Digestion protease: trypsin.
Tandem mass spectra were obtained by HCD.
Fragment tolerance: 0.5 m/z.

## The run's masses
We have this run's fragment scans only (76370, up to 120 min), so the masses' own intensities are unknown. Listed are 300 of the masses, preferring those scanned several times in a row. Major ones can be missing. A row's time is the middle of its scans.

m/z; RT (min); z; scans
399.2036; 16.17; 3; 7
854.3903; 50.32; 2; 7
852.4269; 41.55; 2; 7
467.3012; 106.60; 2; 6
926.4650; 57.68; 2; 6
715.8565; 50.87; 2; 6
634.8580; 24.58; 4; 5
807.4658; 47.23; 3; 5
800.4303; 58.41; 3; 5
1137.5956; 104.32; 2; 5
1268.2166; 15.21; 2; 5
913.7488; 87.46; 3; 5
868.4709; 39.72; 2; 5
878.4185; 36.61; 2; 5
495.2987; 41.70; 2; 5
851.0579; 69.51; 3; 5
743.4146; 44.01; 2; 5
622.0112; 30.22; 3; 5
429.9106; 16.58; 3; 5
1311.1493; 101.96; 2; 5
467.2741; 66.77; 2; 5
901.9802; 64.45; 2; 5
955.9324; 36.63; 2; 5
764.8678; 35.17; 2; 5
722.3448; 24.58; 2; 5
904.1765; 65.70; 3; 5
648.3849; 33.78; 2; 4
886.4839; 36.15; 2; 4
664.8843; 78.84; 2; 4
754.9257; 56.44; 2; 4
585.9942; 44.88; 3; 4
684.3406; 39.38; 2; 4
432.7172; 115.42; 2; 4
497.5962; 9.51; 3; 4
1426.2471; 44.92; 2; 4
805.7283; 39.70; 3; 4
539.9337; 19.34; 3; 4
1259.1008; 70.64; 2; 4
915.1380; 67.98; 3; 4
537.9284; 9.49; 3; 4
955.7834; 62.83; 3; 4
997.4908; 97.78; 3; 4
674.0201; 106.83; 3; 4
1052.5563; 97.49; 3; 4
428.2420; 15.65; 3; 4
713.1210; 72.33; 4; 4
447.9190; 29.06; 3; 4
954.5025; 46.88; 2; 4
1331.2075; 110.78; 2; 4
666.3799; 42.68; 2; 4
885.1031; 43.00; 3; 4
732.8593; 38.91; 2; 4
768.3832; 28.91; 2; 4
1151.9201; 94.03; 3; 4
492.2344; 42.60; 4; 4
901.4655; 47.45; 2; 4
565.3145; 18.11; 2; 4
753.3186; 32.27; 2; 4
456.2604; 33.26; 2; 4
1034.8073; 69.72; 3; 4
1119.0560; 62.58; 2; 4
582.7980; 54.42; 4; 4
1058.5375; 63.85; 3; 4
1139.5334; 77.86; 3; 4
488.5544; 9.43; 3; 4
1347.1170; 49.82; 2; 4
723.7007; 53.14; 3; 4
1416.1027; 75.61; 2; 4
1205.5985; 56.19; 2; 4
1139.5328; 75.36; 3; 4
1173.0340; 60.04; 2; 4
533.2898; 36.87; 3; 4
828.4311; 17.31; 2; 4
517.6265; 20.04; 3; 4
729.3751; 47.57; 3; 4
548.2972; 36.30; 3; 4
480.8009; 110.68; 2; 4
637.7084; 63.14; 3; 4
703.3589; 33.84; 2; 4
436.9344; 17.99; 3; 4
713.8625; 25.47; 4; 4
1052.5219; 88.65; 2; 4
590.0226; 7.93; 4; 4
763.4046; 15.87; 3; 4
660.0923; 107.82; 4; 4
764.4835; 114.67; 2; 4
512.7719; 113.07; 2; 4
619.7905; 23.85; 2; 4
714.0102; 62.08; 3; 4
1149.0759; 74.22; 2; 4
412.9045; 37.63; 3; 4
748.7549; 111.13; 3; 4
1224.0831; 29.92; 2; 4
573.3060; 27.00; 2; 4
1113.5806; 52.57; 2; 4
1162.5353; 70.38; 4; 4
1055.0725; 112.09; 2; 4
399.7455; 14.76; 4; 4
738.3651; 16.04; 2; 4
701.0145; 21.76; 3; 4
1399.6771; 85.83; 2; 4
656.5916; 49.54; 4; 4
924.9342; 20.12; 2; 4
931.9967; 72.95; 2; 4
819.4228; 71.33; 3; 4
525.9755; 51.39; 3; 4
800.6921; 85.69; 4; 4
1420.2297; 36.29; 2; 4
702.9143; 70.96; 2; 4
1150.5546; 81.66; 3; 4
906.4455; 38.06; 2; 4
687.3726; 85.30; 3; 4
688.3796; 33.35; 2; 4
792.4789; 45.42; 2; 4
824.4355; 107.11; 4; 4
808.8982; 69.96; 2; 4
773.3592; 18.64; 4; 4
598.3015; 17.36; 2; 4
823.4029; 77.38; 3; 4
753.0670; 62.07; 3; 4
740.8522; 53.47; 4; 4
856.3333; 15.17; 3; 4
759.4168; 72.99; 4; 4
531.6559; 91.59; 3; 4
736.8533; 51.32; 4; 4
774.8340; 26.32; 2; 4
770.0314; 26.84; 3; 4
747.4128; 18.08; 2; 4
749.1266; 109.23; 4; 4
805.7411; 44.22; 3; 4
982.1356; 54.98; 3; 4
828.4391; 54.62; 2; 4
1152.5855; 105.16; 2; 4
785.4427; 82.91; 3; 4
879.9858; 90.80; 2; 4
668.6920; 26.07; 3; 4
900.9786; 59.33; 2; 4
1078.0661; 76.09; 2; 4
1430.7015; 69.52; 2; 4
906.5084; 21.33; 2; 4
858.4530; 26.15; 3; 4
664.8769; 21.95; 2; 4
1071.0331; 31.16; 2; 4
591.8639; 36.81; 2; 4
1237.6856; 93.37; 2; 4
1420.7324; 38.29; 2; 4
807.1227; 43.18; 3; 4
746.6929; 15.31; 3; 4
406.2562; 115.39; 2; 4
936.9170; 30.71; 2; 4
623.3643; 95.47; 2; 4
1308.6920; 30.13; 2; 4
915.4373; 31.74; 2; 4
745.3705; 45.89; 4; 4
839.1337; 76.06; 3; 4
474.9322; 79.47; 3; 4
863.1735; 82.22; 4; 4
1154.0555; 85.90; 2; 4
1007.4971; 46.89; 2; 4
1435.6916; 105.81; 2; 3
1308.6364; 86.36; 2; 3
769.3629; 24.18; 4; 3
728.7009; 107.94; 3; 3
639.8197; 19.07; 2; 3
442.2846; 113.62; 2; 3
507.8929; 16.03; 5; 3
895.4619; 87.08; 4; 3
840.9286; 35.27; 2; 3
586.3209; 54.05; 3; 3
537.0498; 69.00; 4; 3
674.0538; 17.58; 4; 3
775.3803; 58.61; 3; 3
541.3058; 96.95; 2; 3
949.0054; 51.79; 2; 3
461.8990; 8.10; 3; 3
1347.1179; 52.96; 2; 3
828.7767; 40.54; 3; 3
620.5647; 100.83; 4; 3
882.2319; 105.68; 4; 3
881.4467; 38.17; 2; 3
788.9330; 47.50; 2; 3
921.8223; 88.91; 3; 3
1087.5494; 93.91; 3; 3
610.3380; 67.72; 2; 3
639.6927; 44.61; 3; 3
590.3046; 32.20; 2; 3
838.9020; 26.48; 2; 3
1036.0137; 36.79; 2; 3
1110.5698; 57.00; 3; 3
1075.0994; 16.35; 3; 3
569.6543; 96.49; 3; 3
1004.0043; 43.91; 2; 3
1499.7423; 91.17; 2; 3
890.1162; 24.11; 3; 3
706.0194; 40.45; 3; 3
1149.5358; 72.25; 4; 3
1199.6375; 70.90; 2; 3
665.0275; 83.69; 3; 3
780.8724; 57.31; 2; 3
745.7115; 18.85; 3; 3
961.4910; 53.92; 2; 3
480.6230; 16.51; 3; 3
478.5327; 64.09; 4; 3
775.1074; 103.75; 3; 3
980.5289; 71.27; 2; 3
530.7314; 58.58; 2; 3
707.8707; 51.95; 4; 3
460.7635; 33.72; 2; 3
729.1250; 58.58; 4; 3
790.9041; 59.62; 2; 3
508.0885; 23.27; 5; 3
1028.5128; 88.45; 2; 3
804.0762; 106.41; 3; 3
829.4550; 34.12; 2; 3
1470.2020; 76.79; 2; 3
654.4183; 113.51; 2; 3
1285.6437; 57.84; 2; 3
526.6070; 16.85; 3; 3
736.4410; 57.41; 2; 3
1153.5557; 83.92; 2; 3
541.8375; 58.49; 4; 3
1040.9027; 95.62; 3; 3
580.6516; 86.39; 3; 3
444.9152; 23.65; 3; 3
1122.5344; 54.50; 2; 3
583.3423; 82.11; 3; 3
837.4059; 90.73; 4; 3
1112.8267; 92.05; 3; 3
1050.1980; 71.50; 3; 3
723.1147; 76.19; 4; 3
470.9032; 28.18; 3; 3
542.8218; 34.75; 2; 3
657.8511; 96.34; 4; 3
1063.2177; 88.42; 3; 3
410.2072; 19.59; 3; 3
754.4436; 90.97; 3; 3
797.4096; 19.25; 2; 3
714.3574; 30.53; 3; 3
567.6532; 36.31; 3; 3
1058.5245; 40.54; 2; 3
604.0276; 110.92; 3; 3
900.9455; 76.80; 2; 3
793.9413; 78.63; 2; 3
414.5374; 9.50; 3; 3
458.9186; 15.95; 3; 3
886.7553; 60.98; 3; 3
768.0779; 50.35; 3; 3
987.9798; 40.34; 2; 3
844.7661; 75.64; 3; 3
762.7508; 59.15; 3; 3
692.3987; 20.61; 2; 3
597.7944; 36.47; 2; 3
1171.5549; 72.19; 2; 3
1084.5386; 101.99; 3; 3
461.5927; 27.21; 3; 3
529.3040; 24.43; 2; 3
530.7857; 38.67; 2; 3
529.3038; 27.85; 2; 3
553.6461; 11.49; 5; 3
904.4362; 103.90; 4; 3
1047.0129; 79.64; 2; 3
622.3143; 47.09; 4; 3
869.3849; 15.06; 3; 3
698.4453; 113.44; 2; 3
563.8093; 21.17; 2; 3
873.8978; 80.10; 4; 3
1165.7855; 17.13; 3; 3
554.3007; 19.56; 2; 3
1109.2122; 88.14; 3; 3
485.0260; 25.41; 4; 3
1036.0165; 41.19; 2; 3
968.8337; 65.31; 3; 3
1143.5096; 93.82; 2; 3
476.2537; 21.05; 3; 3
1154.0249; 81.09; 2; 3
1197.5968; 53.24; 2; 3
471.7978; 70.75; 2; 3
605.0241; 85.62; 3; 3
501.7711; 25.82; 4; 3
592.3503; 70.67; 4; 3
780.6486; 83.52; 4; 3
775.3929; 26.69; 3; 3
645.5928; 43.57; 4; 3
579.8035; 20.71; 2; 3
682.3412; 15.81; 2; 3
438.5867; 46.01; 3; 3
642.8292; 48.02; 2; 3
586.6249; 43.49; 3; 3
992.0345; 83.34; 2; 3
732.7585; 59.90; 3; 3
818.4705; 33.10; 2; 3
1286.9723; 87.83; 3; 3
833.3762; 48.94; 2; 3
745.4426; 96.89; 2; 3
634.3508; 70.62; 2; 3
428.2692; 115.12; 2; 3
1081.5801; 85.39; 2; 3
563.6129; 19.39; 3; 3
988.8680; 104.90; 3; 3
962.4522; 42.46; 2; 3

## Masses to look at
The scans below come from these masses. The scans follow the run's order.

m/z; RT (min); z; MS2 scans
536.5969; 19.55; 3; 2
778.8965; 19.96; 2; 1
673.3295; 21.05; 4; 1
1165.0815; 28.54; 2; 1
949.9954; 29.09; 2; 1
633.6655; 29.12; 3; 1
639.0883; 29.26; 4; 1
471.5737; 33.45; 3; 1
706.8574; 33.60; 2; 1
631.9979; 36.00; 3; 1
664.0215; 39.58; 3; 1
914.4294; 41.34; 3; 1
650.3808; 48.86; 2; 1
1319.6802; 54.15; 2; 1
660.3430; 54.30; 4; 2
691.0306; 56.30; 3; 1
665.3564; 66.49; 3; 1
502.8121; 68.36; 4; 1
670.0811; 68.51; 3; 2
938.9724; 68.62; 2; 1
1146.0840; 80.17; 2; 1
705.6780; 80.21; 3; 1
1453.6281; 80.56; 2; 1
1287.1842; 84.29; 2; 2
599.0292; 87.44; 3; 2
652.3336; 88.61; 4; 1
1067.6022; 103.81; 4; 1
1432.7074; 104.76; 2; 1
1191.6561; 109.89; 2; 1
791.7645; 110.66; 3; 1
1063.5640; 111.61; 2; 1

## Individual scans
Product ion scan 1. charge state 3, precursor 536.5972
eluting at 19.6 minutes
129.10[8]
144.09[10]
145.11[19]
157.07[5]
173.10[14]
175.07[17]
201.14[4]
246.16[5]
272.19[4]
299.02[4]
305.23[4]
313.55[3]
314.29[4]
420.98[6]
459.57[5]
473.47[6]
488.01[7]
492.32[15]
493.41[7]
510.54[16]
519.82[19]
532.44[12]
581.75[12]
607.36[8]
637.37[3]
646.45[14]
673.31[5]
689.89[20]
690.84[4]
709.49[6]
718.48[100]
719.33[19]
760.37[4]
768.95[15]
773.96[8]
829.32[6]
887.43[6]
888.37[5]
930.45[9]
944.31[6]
Call: ATGSEVQRGDDGIFR
Estimated confidence: 99%
Alternatives: none found
Matched peaks:
145.11 a2
157.07 y1-H2O
173.10 b2
175.07 y1
305.23 y2-NH3
492.32 y4
493.41 y4 13C
532.44 y9 2+
581.75 y10 2+
607.36 y5
637.37 y11-H2O 2+
646.45 y11 2+
673.31 b7
689.89 y12 2+
718.48 y13 2+
768.95 y14 2+
829.32 b8

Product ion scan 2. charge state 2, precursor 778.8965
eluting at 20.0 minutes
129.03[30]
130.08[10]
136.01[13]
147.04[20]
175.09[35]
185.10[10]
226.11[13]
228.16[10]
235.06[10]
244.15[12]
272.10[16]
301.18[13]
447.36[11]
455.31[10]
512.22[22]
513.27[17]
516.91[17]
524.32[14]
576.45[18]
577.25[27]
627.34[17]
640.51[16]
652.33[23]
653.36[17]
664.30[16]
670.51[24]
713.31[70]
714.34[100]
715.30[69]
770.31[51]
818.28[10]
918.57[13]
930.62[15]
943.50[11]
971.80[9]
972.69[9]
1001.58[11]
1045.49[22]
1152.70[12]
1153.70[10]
Call: MLTIRVTDDEHAR
Estimated confidence: 90%
Alternatives: none found
Matched peaks:
175.09 y1
228.16 y2-H2O
512.22 y4
627.34 y5
713.31 y12 2+
714.34 b6
930.62 b8
1045.49 b9

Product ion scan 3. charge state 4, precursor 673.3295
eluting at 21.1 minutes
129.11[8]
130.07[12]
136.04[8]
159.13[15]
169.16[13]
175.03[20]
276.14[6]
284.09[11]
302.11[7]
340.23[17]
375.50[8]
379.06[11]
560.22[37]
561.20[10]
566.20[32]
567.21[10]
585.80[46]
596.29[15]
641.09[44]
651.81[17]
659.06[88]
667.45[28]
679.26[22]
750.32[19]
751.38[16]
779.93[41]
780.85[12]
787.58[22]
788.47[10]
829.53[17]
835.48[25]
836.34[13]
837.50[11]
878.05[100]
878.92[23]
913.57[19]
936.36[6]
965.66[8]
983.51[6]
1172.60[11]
Call: GEPGGGPAELAPVGPDEKEKGAGAGGEEK
Estimated confidence: 90%
Alternatives: none found
Matched peaks:
129.11 y1-H2O
130.07 y1-NH3
159.13 a2
169.16 b2-H2O
276.14 y2
284.09 b3
585.80 y18 3+
779.93 y16 2+
829.53 y17 2+
835.48 y27 3+
878.05 y18 2+
913.57 y19 2+
936.36 b11

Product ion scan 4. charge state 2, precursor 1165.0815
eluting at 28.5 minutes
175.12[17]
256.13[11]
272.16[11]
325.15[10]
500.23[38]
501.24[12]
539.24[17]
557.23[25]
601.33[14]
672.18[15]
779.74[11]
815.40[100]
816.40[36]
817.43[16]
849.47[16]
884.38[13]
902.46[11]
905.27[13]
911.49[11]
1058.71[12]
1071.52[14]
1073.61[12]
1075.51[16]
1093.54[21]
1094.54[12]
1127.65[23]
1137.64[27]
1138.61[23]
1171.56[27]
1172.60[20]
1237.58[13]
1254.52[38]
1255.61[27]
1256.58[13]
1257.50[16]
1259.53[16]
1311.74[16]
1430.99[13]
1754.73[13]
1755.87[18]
Call: ETATTAPVQTASPAQ(+0.98)TTATPAAGGK
Estimated confidence: 60%
Alternatives: ETATTAPVQ(+0.98)TASPAQTTATPAAGGK [15%]; anything else [25%]
Matched peaks (top candidate):
500.23 y6
501.24 y6 13C
557.23 b6-H2O
601.33 y7
672.18 b7 or y8
779.74 y17 2+
1071.52 b11
1171.56 y13
1172.60 y13 13C
1237.58 b13-H2O
1255.61 b13
1256.58 b13 13C
1754.73 y19
1755.87 y19 13C

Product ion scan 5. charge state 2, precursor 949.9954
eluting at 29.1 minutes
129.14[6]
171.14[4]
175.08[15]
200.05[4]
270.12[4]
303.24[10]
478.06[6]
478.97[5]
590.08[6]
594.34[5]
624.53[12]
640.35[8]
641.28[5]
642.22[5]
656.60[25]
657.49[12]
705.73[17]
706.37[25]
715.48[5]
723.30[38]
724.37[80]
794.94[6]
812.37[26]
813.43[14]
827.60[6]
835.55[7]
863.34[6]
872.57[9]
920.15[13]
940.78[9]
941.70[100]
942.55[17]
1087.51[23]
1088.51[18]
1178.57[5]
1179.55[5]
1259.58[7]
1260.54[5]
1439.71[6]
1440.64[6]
Call: unknown

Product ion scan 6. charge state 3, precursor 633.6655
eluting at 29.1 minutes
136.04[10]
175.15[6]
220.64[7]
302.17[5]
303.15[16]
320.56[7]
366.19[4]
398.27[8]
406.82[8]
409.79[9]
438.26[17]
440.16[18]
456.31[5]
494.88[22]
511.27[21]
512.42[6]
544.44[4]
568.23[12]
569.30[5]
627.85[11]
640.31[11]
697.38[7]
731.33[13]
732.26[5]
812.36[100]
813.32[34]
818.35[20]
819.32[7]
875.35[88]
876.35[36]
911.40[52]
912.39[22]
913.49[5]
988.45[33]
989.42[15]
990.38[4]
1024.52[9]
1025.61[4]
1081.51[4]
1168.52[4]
Call: RVAALEGDVLGSYQHGAR
Estimated confidence: 99%
Alternatives: none found
Matched peaks:
136.04 immonium Y
175.15 y1
220.64 y4 2+
303.15 y3
320.56 b6 2+
366.19 y6 2+
398.27 b4
406.82 b8 2+
409.79 y7 2+
438.26 y8 2+
440.16 y4
456.31 b9 2+
494.88 y9 2+
511.27 b5
512.42 b5 13C
544.44 y10 2+
568.23 y5
569.30 y5 13C
627.85 precursor-H2O 3+
640.31 b6
697.38 b7
731.33 y6
732.26 y6 13C
812.36 b8
813.32 b8 13C
818.35 y7
819.32 y7 13C
875.35 y8
876.35 y8 13C
911.40 b9
912.39 b9 13C
988.45 y9
989.42 y9 13C
1024.52 b10
1025.61 b10 13C
1081.51 b11
1168.52 b12

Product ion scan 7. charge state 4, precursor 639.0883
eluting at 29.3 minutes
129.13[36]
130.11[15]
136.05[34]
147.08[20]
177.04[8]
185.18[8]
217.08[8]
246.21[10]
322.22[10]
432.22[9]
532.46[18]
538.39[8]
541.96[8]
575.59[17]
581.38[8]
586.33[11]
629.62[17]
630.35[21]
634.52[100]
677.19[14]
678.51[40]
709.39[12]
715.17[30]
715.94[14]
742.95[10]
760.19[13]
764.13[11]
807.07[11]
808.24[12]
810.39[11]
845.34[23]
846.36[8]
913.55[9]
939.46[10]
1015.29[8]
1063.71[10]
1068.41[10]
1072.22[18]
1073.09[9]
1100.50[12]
Call: QIRPLSDEEKAGLRYSANNYVK at M+2
Estimated confidence: 85%
Alternatives: QIRPLSDEEKAGLRYSAN(+0.98)NYVK at M+1 [5%]; QIRPLSDEEKAGLRYSANN(+0.98)YVK at M+1 [5%]
Matched peaks (top candidate):
129.13 y1-H2O
136.05 immonium Y
147.08 y1
246.21 y2
538.39 y14 3+
581.38 y15 3+
586.33 b15 3+
677.19 b18 3+ or b6-H2O
678.51 y12 2+
715.17 b19 3+
807.07 y14 2+
810.39 b7
913.55 b16-H2O 2+
939.46 b8
1015.29 b18 2+
1068.41 b9
1072.22 b19 2+

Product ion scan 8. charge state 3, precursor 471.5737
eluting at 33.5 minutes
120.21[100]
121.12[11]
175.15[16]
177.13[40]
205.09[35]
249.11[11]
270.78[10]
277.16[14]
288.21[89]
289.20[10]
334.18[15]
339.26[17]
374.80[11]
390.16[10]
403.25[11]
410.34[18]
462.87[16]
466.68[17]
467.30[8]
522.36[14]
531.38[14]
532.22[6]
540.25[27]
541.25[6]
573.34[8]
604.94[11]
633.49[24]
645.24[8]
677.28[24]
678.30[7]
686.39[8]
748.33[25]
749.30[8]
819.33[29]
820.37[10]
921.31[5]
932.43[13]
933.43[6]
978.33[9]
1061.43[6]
Call: FGFELAAHHDLR
Estimated confidence: 99%
Alternatives: none found
Matched peaks:
120.21 immonium F
175.15 y1
177.13 a2
205.09 b2
270.78 y4 2+
288.21 y2
334.18 b3-H2O
339.26 y5 2+
374.80 y6 2+
403.25 y3
410.34 y7 2+
466.68 y8 2+
522.36 y9-H2O 2+ or y4-H2O
531.38 y9 2+
540.25 y4
541.25 y4 13C
604.94 y10 2+
633.49 y11 2+
677.28 y5
678.30 y5 13C
748.33 y6
749.30 y6 13C
819.33 y7
820.37 y7 13C
932.43 y8
933.43 y8 13C
1061.43 y9

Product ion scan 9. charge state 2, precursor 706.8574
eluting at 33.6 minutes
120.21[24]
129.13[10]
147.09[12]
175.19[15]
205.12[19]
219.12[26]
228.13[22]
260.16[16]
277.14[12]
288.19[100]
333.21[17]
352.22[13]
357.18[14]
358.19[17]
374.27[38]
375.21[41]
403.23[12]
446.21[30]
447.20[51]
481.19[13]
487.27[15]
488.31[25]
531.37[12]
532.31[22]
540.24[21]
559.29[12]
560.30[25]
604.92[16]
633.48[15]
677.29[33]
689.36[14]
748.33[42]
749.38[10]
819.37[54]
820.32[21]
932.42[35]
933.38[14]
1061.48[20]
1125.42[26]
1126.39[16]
The same neutral mass as scan 8, in a different charge state and at about the same time. The peaks in common include that scan's y5, y6, y7, y8, y9, y9 2+, y10 2+ and y11 2+.
Call: FGFELAAHHDLR
Estimated confidence: 99%
Alternatives: none found
Matched peaks:
175.19 y1
205.12 b2
288.19 y2
352.22 b3
403.23 y3
481.19 b4
531.37 y9 2+
540.24 y4
604.92 y10 2+
633.48 y11 2+
677.29 y5
748.33 y6
749.38 y6 13C
819.37 y7
820.32 y7 13C
932.42 y8
933.38 y8 13C
1061.48 y9
1125.42 b10
1126.39 b10 13C

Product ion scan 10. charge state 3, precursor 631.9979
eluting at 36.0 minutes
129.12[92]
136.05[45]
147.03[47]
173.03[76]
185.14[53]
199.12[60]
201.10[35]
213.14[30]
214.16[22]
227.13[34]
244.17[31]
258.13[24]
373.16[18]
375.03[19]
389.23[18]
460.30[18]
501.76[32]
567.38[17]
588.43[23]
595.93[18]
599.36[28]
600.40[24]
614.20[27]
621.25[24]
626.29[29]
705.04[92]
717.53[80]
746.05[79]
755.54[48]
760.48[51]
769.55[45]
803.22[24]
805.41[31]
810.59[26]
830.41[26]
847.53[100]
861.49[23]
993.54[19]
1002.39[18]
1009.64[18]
Call: unassigned

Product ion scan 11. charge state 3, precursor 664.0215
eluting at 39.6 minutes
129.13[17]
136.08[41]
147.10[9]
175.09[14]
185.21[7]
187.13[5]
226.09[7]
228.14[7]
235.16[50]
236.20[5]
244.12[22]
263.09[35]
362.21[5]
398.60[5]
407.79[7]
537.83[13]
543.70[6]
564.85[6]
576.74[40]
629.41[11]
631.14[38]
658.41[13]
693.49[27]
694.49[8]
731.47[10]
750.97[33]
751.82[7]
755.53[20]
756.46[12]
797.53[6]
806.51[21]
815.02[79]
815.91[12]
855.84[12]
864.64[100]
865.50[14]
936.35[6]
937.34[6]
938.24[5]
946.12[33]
Call: VYVQDKLREQGAELWR
Estimated confidence: 99%
Alternatives: none found
Matched peaks:
136.08 immonium Y
175.09 y1
235.16 a2
263.09 b2
362.21 b3
543.70 y13 3+
576.74 y14 3+
629.41 y10 2+
631.14 y15 3+
693.49 y11 2+
731.47 y6
750.97 y12 2+
815.02 y13 2+
855.84 y14-H2O 2+ or y14-NH3 2+
864.64 y14 2+
946.12 y15 2+

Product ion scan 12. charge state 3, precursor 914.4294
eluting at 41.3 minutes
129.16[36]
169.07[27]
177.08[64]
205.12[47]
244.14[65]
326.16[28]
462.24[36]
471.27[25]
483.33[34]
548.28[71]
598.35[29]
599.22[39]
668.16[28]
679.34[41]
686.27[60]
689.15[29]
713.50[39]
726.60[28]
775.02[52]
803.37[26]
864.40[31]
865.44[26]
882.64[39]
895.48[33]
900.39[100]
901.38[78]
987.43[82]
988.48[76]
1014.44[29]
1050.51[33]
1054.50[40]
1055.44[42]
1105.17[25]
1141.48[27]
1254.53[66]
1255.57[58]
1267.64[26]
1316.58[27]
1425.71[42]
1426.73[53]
Call: SHSESASPSALSSSPNNLSPTGWSQPK at M+1
Estimated confidence: 30%
Alternatives: SHSESASPSALSSSPN(+0.98)NLSPTGWSQPK [25%]; SHSESASPSALSSSPNN(+0.98)LSPTGWSQPK [15%]; anything else [30%]
Matched peaks (top candidate):
129.16 y1-H2O
244.14 y2
471.27 b10 2+
599.22 b6
668.16 b7-H2O
686.27 b7
713.50 y13 2+
803.37 y7
900.39 y8
987.43 y9
1054.50 b11
1141.48 b12 or b23 2+
1425.71 y13

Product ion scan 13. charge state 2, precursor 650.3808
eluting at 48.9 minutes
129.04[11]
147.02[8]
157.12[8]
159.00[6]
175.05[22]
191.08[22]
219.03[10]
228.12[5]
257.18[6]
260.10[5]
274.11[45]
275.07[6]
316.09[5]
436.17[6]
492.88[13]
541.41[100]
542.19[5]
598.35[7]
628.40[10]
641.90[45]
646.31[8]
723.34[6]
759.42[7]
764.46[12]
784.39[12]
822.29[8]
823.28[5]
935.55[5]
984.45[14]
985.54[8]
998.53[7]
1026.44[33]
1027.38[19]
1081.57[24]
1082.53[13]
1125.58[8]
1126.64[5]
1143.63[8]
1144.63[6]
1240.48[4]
Call: RGVATLWLEVR
Estimated confidence: 99%
Alternatives: none found
Matched peaks:
129.04 a1
157.12 y1-H2O
159.00 immonium W
175.05 y1
257.18 y2-NH3
274.11 y2
598.35 b6
784.39 b7
998.53 a9
1026.44 b9
1027.38 b9 13C
1125.58 b10
1143.63 y10
1144.63 y10 13C

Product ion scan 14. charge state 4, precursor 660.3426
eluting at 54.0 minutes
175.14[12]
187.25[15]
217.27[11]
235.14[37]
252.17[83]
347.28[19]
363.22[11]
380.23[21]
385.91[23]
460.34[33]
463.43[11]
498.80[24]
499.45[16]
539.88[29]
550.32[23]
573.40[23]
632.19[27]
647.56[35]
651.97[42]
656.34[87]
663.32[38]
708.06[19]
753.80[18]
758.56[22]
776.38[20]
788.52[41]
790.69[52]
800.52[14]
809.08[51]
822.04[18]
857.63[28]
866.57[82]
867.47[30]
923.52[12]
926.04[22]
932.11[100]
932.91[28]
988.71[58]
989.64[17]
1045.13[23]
Call: NHQGLLLMDTTFRDAHQSLLATR
Estimated confidence: 99%
Alternatives: none found
Matched peaks:
175.14 y1
235.14 b2-NH3
252.17 b2
347.28 y3
363.22 b3-NH3
380.23 b3
460.34 y4
463.43 y8 2+
498.80 y9 2+
539.88 y14 3+
550.32 b5
573.40 y5
663.32 b6
708.06 y12 2+
753.80 y20 3+
758.56 y13 2+ or b7-H2O
776.38 b7
788.52 y7
809.08 y14 2+
822.04 b14 2+
857.63 b15 2+ or y15-H2O 2+
866.57 y15 2+
926.04 b16 2+
932.11 y16 2+
988.71 y17 2+
1045.13 y18 2+

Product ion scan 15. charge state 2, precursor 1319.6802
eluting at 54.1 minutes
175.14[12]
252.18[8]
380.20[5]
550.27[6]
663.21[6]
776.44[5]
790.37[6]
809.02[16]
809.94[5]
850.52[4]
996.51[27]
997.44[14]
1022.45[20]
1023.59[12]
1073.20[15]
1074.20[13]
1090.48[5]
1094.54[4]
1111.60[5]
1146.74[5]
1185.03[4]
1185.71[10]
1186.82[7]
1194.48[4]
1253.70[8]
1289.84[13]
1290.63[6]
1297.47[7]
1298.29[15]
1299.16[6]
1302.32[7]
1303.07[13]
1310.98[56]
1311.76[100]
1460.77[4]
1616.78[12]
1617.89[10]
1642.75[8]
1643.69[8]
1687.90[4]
Same neutral mass as scan 14, in a different charge state and at about the same time. The peaks in common include scan 14's b2, b3, b5, b6, b7, y1 and y14 2+.
Call: NHQGLLLMDTTFRDAHQSLLATR
Estimated confidence: 99%
Alternatives: none found
Matched peaks:
175.14 y1
252.18 b2
380.20 b3
550.27 b5
663.21 b6
776.44 b7
809.02 y14 2+
996.51 y9
997.44 y9 13C
1022.45 b9
1023.59 b9 13C
1094.54 y10-NH3
1111.60 y10
1146.74 b20 2+
1185.03 y21-H2O 2+
1253.70 y22-H2O 2+
1310.98 precursor-H2O 2+
1616.78 y14
1617.89 y14 13C
1642.75 b14
1643.69 b14 13C

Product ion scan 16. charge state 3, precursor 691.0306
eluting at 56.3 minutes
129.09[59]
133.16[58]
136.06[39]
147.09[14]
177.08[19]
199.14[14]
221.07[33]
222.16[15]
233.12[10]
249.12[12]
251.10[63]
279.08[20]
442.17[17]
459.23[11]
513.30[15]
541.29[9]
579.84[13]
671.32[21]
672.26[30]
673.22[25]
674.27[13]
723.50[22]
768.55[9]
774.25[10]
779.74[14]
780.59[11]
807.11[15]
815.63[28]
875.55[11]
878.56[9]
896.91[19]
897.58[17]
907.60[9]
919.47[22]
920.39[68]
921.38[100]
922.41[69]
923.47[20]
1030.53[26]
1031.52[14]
Call: DYYAIMGVKPTDDLKTIK
Estimated confidence: 90%
Alternatives: none found
Matched peaks:
129.09 y1-H2O
136.06 immonium Y
147.09 y1
251.10 a2
279.08 b2
442.17 b3
513.30 b4
579.84 y10 2+
723.50 y13 2+
815.63 y15 2+
896.91 y16 2+
1030.53 y9
1031.52 y9 13C

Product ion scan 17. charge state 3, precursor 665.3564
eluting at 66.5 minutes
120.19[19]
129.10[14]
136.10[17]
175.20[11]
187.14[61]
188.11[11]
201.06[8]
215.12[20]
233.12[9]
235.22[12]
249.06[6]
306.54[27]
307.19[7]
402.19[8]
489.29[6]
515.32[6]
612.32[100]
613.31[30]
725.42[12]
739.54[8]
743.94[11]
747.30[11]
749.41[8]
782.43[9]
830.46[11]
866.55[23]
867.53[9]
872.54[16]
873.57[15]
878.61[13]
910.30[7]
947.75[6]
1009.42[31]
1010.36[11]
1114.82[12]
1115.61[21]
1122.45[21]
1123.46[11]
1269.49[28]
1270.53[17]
Call: VYMTRNEDIFIPLQVR
Estimated confidence: 99%
Alternatives: none found
Matched peaks:
120.19 immonium F
136.10 immonium Y
175.20 y1
307.19 y5 2+
402.19 y3
515.32 y4
612.32 y5
613.31 y5 13C
725.42 y6
747.30 b6-H2O
866.55 y14 2+
872.54 y7
910.30 b15 2+
947.75 y15 2+
1009.42 b8
1010.36 b8 13C
1122.45 b9
1123.46 b9 13C
1269.49 b10
1270.53 b10 13C

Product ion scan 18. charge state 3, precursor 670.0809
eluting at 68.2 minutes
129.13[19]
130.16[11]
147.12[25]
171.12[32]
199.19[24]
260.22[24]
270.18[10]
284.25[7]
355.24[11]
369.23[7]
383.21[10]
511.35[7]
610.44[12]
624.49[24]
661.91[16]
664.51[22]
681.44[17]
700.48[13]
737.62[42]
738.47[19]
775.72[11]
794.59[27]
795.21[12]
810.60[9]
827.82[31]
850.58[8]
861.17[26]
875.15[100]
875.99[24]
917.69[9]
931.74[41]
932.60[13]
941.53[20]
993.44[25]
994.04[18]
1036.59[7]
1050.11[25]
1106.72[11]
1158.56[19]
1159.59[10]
Call: RVVVGLLLGEVIRTNELK
Estimated confidence: 99%
Alternatives: none found
Matched peaks:
129.13 a1 or y1-H2O
147.12 y1
260.22 y2
355.24 b3
369.23 b7 2+
511.35 b5
624.49 b6
664.51 precursor-H2O 3+
737.62 b7
738.47 b7 13C
810.60 b15 2+
827.82 y15 2+
850.58 b8
875.15 b16 2+
917.69 y17-H2O 2+
931.74 b17 2+
1036.59 b10
1158.56 y10
1159.59 y10 13C

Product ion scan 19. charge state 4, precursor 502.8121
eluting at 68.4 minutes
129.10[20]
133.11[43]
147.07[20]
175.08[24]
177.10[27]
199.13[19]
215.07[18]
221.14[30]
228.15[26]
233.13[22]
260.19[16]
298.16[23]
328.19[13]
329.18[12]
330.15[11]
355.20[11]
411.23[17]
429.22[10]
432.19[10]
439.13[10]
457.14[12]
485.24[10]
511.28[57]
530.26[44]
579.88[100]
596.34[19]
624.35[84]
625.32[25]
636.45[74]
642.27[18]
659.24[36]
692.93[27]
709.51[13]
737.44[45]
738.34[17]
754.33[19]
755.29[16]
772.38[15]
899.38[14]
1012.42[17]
Same neutral mass as scan 18, at another charge and at about the same time. Shared peaks include scan 18's b3, b5, b6, b7, y1 and y2.
Call: RVVVGLLLGEVIRTNELK
Estimated confidence: 99%
Alternatives: none found
Matched peaks:
129.10 a1 or y1-H2O
147.07 y1
228.15 a2 or b4 2+
260.19 y2
355.20 b3
485.24 y4-H2O
511.28 b5
579.88 y10 2+
596.34 a6
624.35 b6
625.32 b6 13C
636.45 y11 2+
692.93 y12 2+
709.51 a7
737.44 b7
738.34 b7 13C

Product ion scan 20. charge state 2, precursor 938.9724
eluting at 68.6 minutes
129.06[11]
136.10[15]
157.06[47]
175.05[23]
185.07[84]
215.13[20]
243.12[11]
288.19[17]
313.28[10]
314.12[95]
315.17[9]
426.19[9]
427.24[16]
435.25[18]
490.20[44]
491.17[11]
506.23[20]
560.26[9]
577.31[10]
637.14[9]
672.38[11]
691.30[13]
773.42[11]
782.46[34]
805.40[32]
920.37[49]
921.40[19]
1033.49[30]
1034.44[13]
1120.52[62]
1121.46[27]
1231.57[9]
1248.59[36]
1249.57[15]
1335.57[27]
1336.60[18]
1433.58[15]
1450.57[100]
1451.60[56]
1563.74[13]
Call: ALEIN(+0.98)SQSLDNNAAFIR
Estimated confidence: 60%
Alternatives: ALEINSQ(+0.98)SLDNNAAFIR [35%]
Matched peaks (top candidate):
157.06 a2
175.05 y1
185.07 b2
288.19 y2
314.12 b3
427.24 b4
435.25 y3
506.23 y4
560.26 y5-NH3
577.31 y5
691.30 y6
773.42 y14-H2O 2+
782.46 y14 2+
805.40 y7
920.37 y8
921.40 y8 13C
1033.49 y9
1034.44 y9 13C
1120.52 y10
1121.46 y10 13C
1231.57 y11-NH3
1248.59 y11
1249.57 y11 13C
1335.57 y12
1336.60 y12 13C
1433.58 y13-NH3
1450.57 y13
1451.60 y13 13C
1563.74 y14

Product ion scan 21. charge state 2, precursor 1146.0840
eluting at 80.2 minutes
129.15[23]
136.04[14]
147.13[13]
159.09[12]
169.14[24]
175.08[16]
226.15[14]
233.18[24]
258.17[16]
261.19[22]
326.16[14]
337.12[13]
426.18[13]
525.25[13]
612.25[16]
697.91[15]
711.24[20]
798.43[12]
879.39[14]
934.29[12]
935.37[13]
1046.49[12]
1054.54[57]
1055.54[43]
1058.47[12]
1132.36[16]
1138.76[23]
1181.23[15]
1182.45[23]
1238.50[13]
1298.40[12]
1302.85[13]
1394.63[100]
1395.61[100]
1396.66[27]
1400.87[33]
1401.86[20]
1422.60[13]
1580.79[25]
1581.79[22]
Call: WAEGPAVSVPQDPALQAGGWVR
Estimated confidence: 90%
Alternatives: none found
Matched peaks:
175.08 y1
258.17 b2
426.18 b4-H2O
612.25 b6
697.91 y13 2+
711.24 b7
798.43 b8
879.39 b9-H2O
1054.54 y10
1055.54 y10 13C
1394.63 y13
1395.61 y13 13C
1580.79 y15
1581.79 y15 13C

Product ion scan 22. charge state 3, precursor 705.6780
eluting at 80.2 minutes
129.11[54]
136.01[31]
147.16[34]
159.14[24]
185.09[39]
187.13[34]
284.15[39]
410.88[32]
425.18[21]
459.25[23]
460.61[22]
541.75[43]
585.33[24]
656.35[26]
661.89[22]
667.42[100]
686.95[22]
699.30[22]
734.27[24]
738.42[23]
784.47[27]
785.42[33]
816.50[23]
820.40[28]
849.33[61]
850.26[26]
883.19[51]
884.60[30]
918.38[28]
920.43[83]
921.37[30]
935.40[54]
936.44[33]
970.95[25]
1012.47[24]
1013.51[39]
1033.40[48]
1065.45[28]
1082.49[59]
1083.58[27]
Call: DYRDAIDALFDANRFGQK
Estimated confidence: 90%
Alternatives: none found
Matched peaks:
129.11 y1-H2O
136.01 immonium Y
147.16 y1
410.88 y7 2+
425.18 b7 2+
460.61 b8 2+
541.75 y9 2+
667.42 y17 3+
734.27 b6
820.40 y7
849.33 b7
850.26 b7 13C
918.38 y8-NH3
920.43 b8
921.37 b8 13C
935.40 y8
936.44 y8 13C
1033.40 b9
1065.45 y9-NH3
1082.49 y9
1083.58 y9 13C

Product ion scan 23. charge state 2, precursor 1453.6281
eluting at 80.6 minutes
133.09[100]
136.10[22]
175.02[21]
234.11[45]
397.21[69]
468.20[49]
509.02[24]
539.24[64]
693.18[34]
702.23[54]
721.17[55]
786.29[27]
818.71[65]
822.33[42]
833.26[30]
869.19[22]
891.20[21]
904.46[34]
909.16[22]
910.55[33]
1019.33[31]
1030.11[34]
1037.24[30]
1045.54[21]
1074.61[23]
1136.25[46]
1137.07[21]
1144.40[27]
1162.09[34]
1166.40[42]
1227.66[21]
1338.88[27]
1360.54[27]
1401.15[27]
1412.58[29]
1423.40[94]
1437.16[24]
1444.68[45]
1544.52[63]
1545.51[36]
Call: DAYSFHTSQESLQETYDAMYAAYSK
Estimated confidence: 99%
Alternatives: none found
Matched peaks:
136.10 immonium Y
234.11 y2
397.21 y3
468.20 y4
539.24 y5
702.23 y6
721.17 b6
822.33 b7
833.26 y7
891.20 b8-H2O
904.46 y8
909.16 b8
1019.33 y9 or b9-H2O
1162.09 y20 2+
1166.40 b10
1360.54 y23 2+
1412.58 y12
1444.68 precursor-H2O 2+

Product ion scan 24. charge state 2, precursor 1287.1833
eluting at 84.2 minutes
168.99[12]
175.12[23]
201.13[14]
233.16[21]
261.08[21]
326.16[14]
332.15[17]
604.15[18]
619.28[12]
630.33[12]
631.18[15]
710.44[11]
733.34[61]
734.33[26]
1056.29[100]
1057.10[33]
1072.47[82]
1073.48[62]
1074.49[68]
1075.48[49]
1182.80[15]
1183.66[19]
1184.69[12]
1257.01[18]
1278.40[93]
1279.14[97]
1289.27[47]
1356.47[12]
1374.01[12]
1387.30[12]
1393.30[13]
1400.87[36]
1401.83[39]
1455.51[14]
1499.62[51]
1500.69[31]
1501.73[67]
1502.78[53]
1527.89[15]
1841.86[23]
Call: YIADRQLPDKAIDLIDEAASSIR
Estimated confidence: 90%
Alternatives: none found
Matched peaks:
175.12 y1
604.15 y6
619.28 b5
733.34 y7
734.33 y7 13C
1056.29 y19 2+
1072.47 b9
1073.48 b9 13C
1074.49 y10
1075.48 y10 13C
1183.66 b10-NH3
1184.69 b10-NH3 13C
1278.40 precursor-H2O 2+
1279.14 precursor-NH3 2+
1499.62 b13
1500.69 b13 13C
1501.73 y14
1502.78 y14 13C

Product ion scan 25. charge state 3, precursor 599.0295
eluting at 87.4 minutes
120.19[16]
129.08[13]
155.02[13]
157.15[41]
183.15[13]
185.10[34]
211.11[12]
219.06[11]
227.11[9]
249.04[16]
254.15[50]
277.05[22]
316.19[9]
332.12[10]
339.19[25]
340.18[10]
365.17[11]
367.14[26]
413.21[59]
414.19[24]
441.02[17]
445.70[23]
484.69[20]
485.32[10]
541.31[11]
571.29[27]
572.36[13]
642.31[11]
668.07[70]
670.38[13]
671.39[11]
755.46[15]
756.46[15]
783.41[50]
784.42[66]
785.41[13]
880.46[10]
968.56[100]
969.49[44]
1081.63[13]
Call: LAFEPGVIPELLKLQK
Estimated confidence: 90%
Alternatives: none found
Matched peaks:
120.19 immonium F
129.08 y1-H2O
157.15 a2
185.10 b2
332.12 b3
413.21 y11 3+
445.70 y12 3+
484.69 y8 2+
541.31 y9 2+
668.07 y12 2+
968.56 y8
969.49 y8 13C
1081.63 y9

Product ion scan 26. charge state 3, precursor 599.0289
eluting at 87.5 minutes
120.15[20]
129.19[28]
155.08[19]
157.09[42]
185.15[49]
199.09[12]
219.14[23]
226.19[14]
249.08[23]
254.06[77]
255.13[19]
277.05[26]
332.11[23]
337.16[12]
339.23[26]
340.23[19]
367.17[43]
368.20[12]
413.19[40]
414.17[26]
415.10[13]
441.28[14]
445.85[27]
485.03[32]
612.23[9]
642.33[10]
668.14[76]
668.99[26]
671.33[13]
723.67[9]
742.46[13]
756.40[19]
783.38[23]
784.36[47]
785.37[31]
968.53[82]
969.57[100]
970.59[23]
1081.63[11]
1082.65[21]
Same precursor as scan 25 and at about the same time. Shared peaks include scan 25's b2, b3, y8, y8 2+, y9, y11 3+, y12 2+ and y12 3+.
Call: LAFEPGVIPELLKLQK
Estimated confidence: 90%
Alternatives: none found
Matched peaks:
120.15 immonium F
157.09 a2
185.15 b2
332.11 b3
413.19 y11 3+
445.85 y12 3+
485.03 y8 2+
668.14 y12 2+
742.46 y6
968.53 y8
1081.63 y9

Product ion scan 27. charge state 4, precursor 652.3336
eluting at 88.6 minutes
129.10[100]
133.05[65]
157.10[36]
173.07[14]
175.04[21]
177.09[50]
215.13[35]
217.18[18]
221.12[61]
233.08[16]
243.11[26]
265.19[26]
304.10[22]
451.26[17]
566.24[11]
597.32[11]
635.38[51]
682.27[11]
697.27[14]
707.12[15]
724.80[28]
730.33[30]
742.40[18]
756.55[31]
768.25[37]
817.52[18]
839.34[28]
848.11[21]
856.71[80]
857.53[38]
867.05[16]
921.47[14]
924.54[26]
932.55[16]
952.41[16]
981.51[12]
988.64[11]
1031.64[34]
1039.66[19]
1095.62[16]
Call: GVM(+15.99)LQTLDSLWKEHLAAMDYLR
Estimated confidence: 99%
Alternatives: none found
Matched peaks:
129.10 a2
157.10 b2 or y1-H2O
175.04 y1
304.10 b3
451.26 y3
566.24 y4
697.27 y5
742.40 b7-NH3
768.25 y6
817.52 y20 3+
839.34 y7
867.05 y14 2+
924.54 y15 2+
952.41 y8
1031.64 y17 2+
1095.62 y18 2+

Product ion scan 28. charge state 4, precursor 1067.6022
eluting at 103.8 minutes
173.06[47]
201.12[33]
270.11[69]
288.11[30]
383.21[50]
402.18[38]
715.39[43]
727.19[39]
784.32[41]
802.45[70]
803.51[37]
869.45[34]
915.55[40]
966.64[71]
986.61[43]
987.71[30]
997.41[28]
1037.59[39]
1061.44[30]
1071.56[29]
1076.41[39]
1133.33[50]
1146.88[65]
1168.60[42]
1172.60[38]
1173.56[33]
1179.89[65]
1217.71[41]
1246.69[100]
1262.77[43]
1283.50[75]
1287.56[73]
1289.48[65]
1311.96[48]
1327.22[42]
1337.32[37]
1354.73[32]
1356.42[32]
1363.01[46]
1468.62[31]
Call: none found

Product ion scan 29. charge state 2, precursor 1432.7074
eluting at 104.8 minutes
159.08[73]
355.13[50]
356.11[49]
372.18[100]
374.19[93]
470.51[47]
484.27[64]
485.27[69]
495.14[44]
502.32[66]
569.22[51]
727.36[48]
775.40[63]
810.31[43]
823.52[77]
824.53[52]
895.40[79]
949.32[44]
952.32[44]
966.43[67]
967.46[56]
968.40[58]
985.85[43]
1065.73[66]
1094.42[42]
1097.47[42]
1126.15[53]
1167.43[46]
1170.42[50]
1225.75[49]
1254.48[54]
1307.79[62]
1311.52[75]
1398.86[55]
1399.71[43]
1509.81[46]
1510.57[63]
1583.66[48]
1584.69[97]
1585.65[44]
Call: ANWLNQLQSLLGQSSSSTSSSADQGLGK
Estimated confidence: 90%
Alternatives: none found
Matched peaks:
159.08 immonium W
355.13 b3-NH3
372.18 b3
374.19 y4
484.27 y5-H2O
485.27 b4
502.32 y5
727.36 b6
775.40 y8
823.52 b7-NH3
824.53 b7-NH3 13C
949.32 y10 or y20 2+
968.40 b8
1311.52 y14
1583.66 y17

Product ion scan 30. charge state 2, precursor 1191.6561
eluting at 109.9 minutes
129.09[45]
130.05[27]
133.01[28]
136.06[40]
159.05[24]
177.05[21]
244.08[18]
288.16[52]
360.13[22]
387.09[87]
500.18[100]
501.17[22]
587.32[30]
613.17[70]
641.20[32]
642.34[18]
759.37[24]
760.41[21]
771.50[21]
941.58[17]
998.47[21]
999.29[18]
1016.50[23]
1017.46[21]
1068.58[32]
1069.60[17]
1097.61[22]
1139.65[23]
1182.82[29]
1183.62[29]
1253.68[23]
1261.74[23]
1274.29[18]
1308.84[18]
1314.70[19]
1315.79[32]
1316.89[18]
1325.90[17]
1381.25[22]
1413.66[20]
Call: QALAQTNLDLAAATEKLEAVRR
Estimated confidence: 60%
Alternatives: anything else [40%]
Matched peaks:
613.17 b6
941.58 b18 2+
1068.58 b10
1069.60 b10 13C
1139.65 b11
1182.82 precursor-H2O 2+
1253.68 a13
1314.70 y12

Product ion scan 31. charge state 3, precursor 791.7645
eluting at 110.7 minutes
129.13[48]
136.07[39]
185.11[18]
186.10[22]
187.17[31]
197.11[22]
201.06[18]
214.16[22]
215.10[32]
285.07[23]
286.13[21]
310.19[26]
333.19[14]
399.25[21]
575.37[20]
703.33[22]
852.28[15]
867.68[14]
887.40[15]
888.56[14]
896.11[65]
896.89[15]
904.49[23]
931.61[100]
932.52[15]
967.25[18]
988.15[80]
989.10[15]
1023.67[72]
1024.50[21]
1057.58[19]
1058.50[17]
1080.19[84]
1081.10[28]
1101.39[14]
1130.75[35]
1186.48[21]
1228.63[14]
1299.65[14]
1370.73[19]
Call: ITLALAGFRQEDLEIQLEGTR
Estimated confidence: 99%
Alternatives: none found
Matched peaks:
187.17 a2
197.11 b2-H2O
215.10 b2
310.19 b3-H2O
333.19 y3
399.25 b4
575.37 y5
703.33 y6
867.68 y14 2+
887.40 y15-NH3 2+ or y15-H2O 2+
896.11 y15 2+
931.61 y16 2+
988.15 y17 2+
1023.67 y18 2+
1080.19 y19 2+
1130.75 y20 2+

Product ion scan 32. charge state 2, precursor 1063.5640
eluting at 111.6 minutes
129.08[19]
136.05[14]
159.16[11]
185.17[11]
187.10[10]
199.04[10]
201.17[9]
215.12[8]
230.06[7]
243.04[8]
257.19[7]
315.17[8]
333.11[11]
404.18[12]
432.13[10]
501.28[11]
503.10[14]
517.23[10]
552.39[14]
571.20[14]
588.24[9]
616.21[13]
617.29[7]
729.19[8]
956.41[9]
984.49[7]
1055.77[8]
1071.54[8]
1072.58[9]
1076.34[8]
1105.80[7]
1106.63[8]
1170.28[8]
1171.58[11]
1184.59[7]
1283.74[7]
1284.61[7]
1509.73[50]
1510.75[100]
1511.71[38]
Call: VM(+15.99)GQALPELVDQ(+0.98)VVEVVQR
Estimated confidence: 45%
Alternatives: VM(+15.99)GQALPELVDQVVEVVQR at M+1 [20%]; anything else [35%]
Matched peaks (top candidate):
230.06 b2-NH3
404.18 a4
432.13 b4
501.28 y4
503.10 b5
588.24 a6
616.21 b6
617.29 b6 13C
729.19 y6
1072.58 y9
1171.58 y10
1510.75 y13
1511.71 y13 13C

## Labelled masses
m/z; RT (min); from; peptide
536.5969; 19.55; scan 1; ATGSEVQRGDDGIFR
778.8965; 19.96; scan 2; MLTIRVTDDEHAR
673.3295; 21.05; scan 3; GEPGGGPAELAPVGPDEKEKGAGAGGEEK
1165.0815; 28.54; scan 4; ETATTAPVQTASPAQ(+0.98)TTATPAAGGK (uncertain)
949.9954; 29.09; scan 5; no label
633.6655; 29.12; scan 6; RVAALEGDVLGSYQHGAR
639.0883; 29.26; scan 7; QIRPLSDEEKAGLRYSANNYVK at M+2
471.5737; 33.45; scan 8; FGFELAAHHDLR
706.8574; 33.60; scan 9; FGFELAAHHDLR
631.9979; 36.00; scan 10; no label
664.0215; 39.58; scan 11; VYVQDKLREQGAELWR
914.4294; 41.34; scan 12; SHSESASPSALSSSPNNLSPTGWSQPK at M+1 (only a guess)
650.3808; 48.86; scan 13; RGVATLWLEVR
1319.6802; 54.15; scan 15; NHQGLLLMDTTFRDAHQSLLATR
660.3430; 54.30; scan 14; NHQGLLLMDTTFRDAHQSLLATR
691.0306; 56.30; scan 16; DYYAIMGVKPTDDLKTIK
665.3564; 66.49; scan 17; VYMTRNEDIFIPLQVR
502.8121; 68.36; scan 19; RVVVGLLLGEVIRTNELK
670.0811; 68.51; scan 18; RVVVGLLLGEVIRTNELK
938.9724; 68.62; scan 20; ALEIN(+0.98)SQSLDNNAAFIR (site uncertain)
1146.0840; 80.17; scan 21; WAEGPAVSVPQDPALQAGGWVR
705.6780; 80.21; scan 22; DYRDAIDALFDANRFGQK
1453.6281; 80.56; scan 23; DAYSFHTSQESLQETYDAMYAAYSK
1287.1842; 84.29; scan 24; YIADRQLPDKAIDLIDEAASSIR
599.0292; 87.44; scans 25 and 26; LAFEPGVIPELLKLQK
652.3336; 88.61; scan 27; GVM(+15.99)LQTLDSLWKEHLAAMDYLR
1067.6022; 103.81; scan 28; no label
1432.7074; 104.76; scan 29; ANWLNQLQSLLGQSSSSTSSSADQGLGK
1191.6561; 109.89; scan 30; QALAQTNLDLAAATEKLEAVRR (uncertain)
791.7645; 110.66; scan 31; ITLALAGFRQEDLEIQLEGTR
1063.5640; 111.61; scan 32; VM(+15.99)GQALPELVDQ(+0.98)VVEVVQR (only a guess)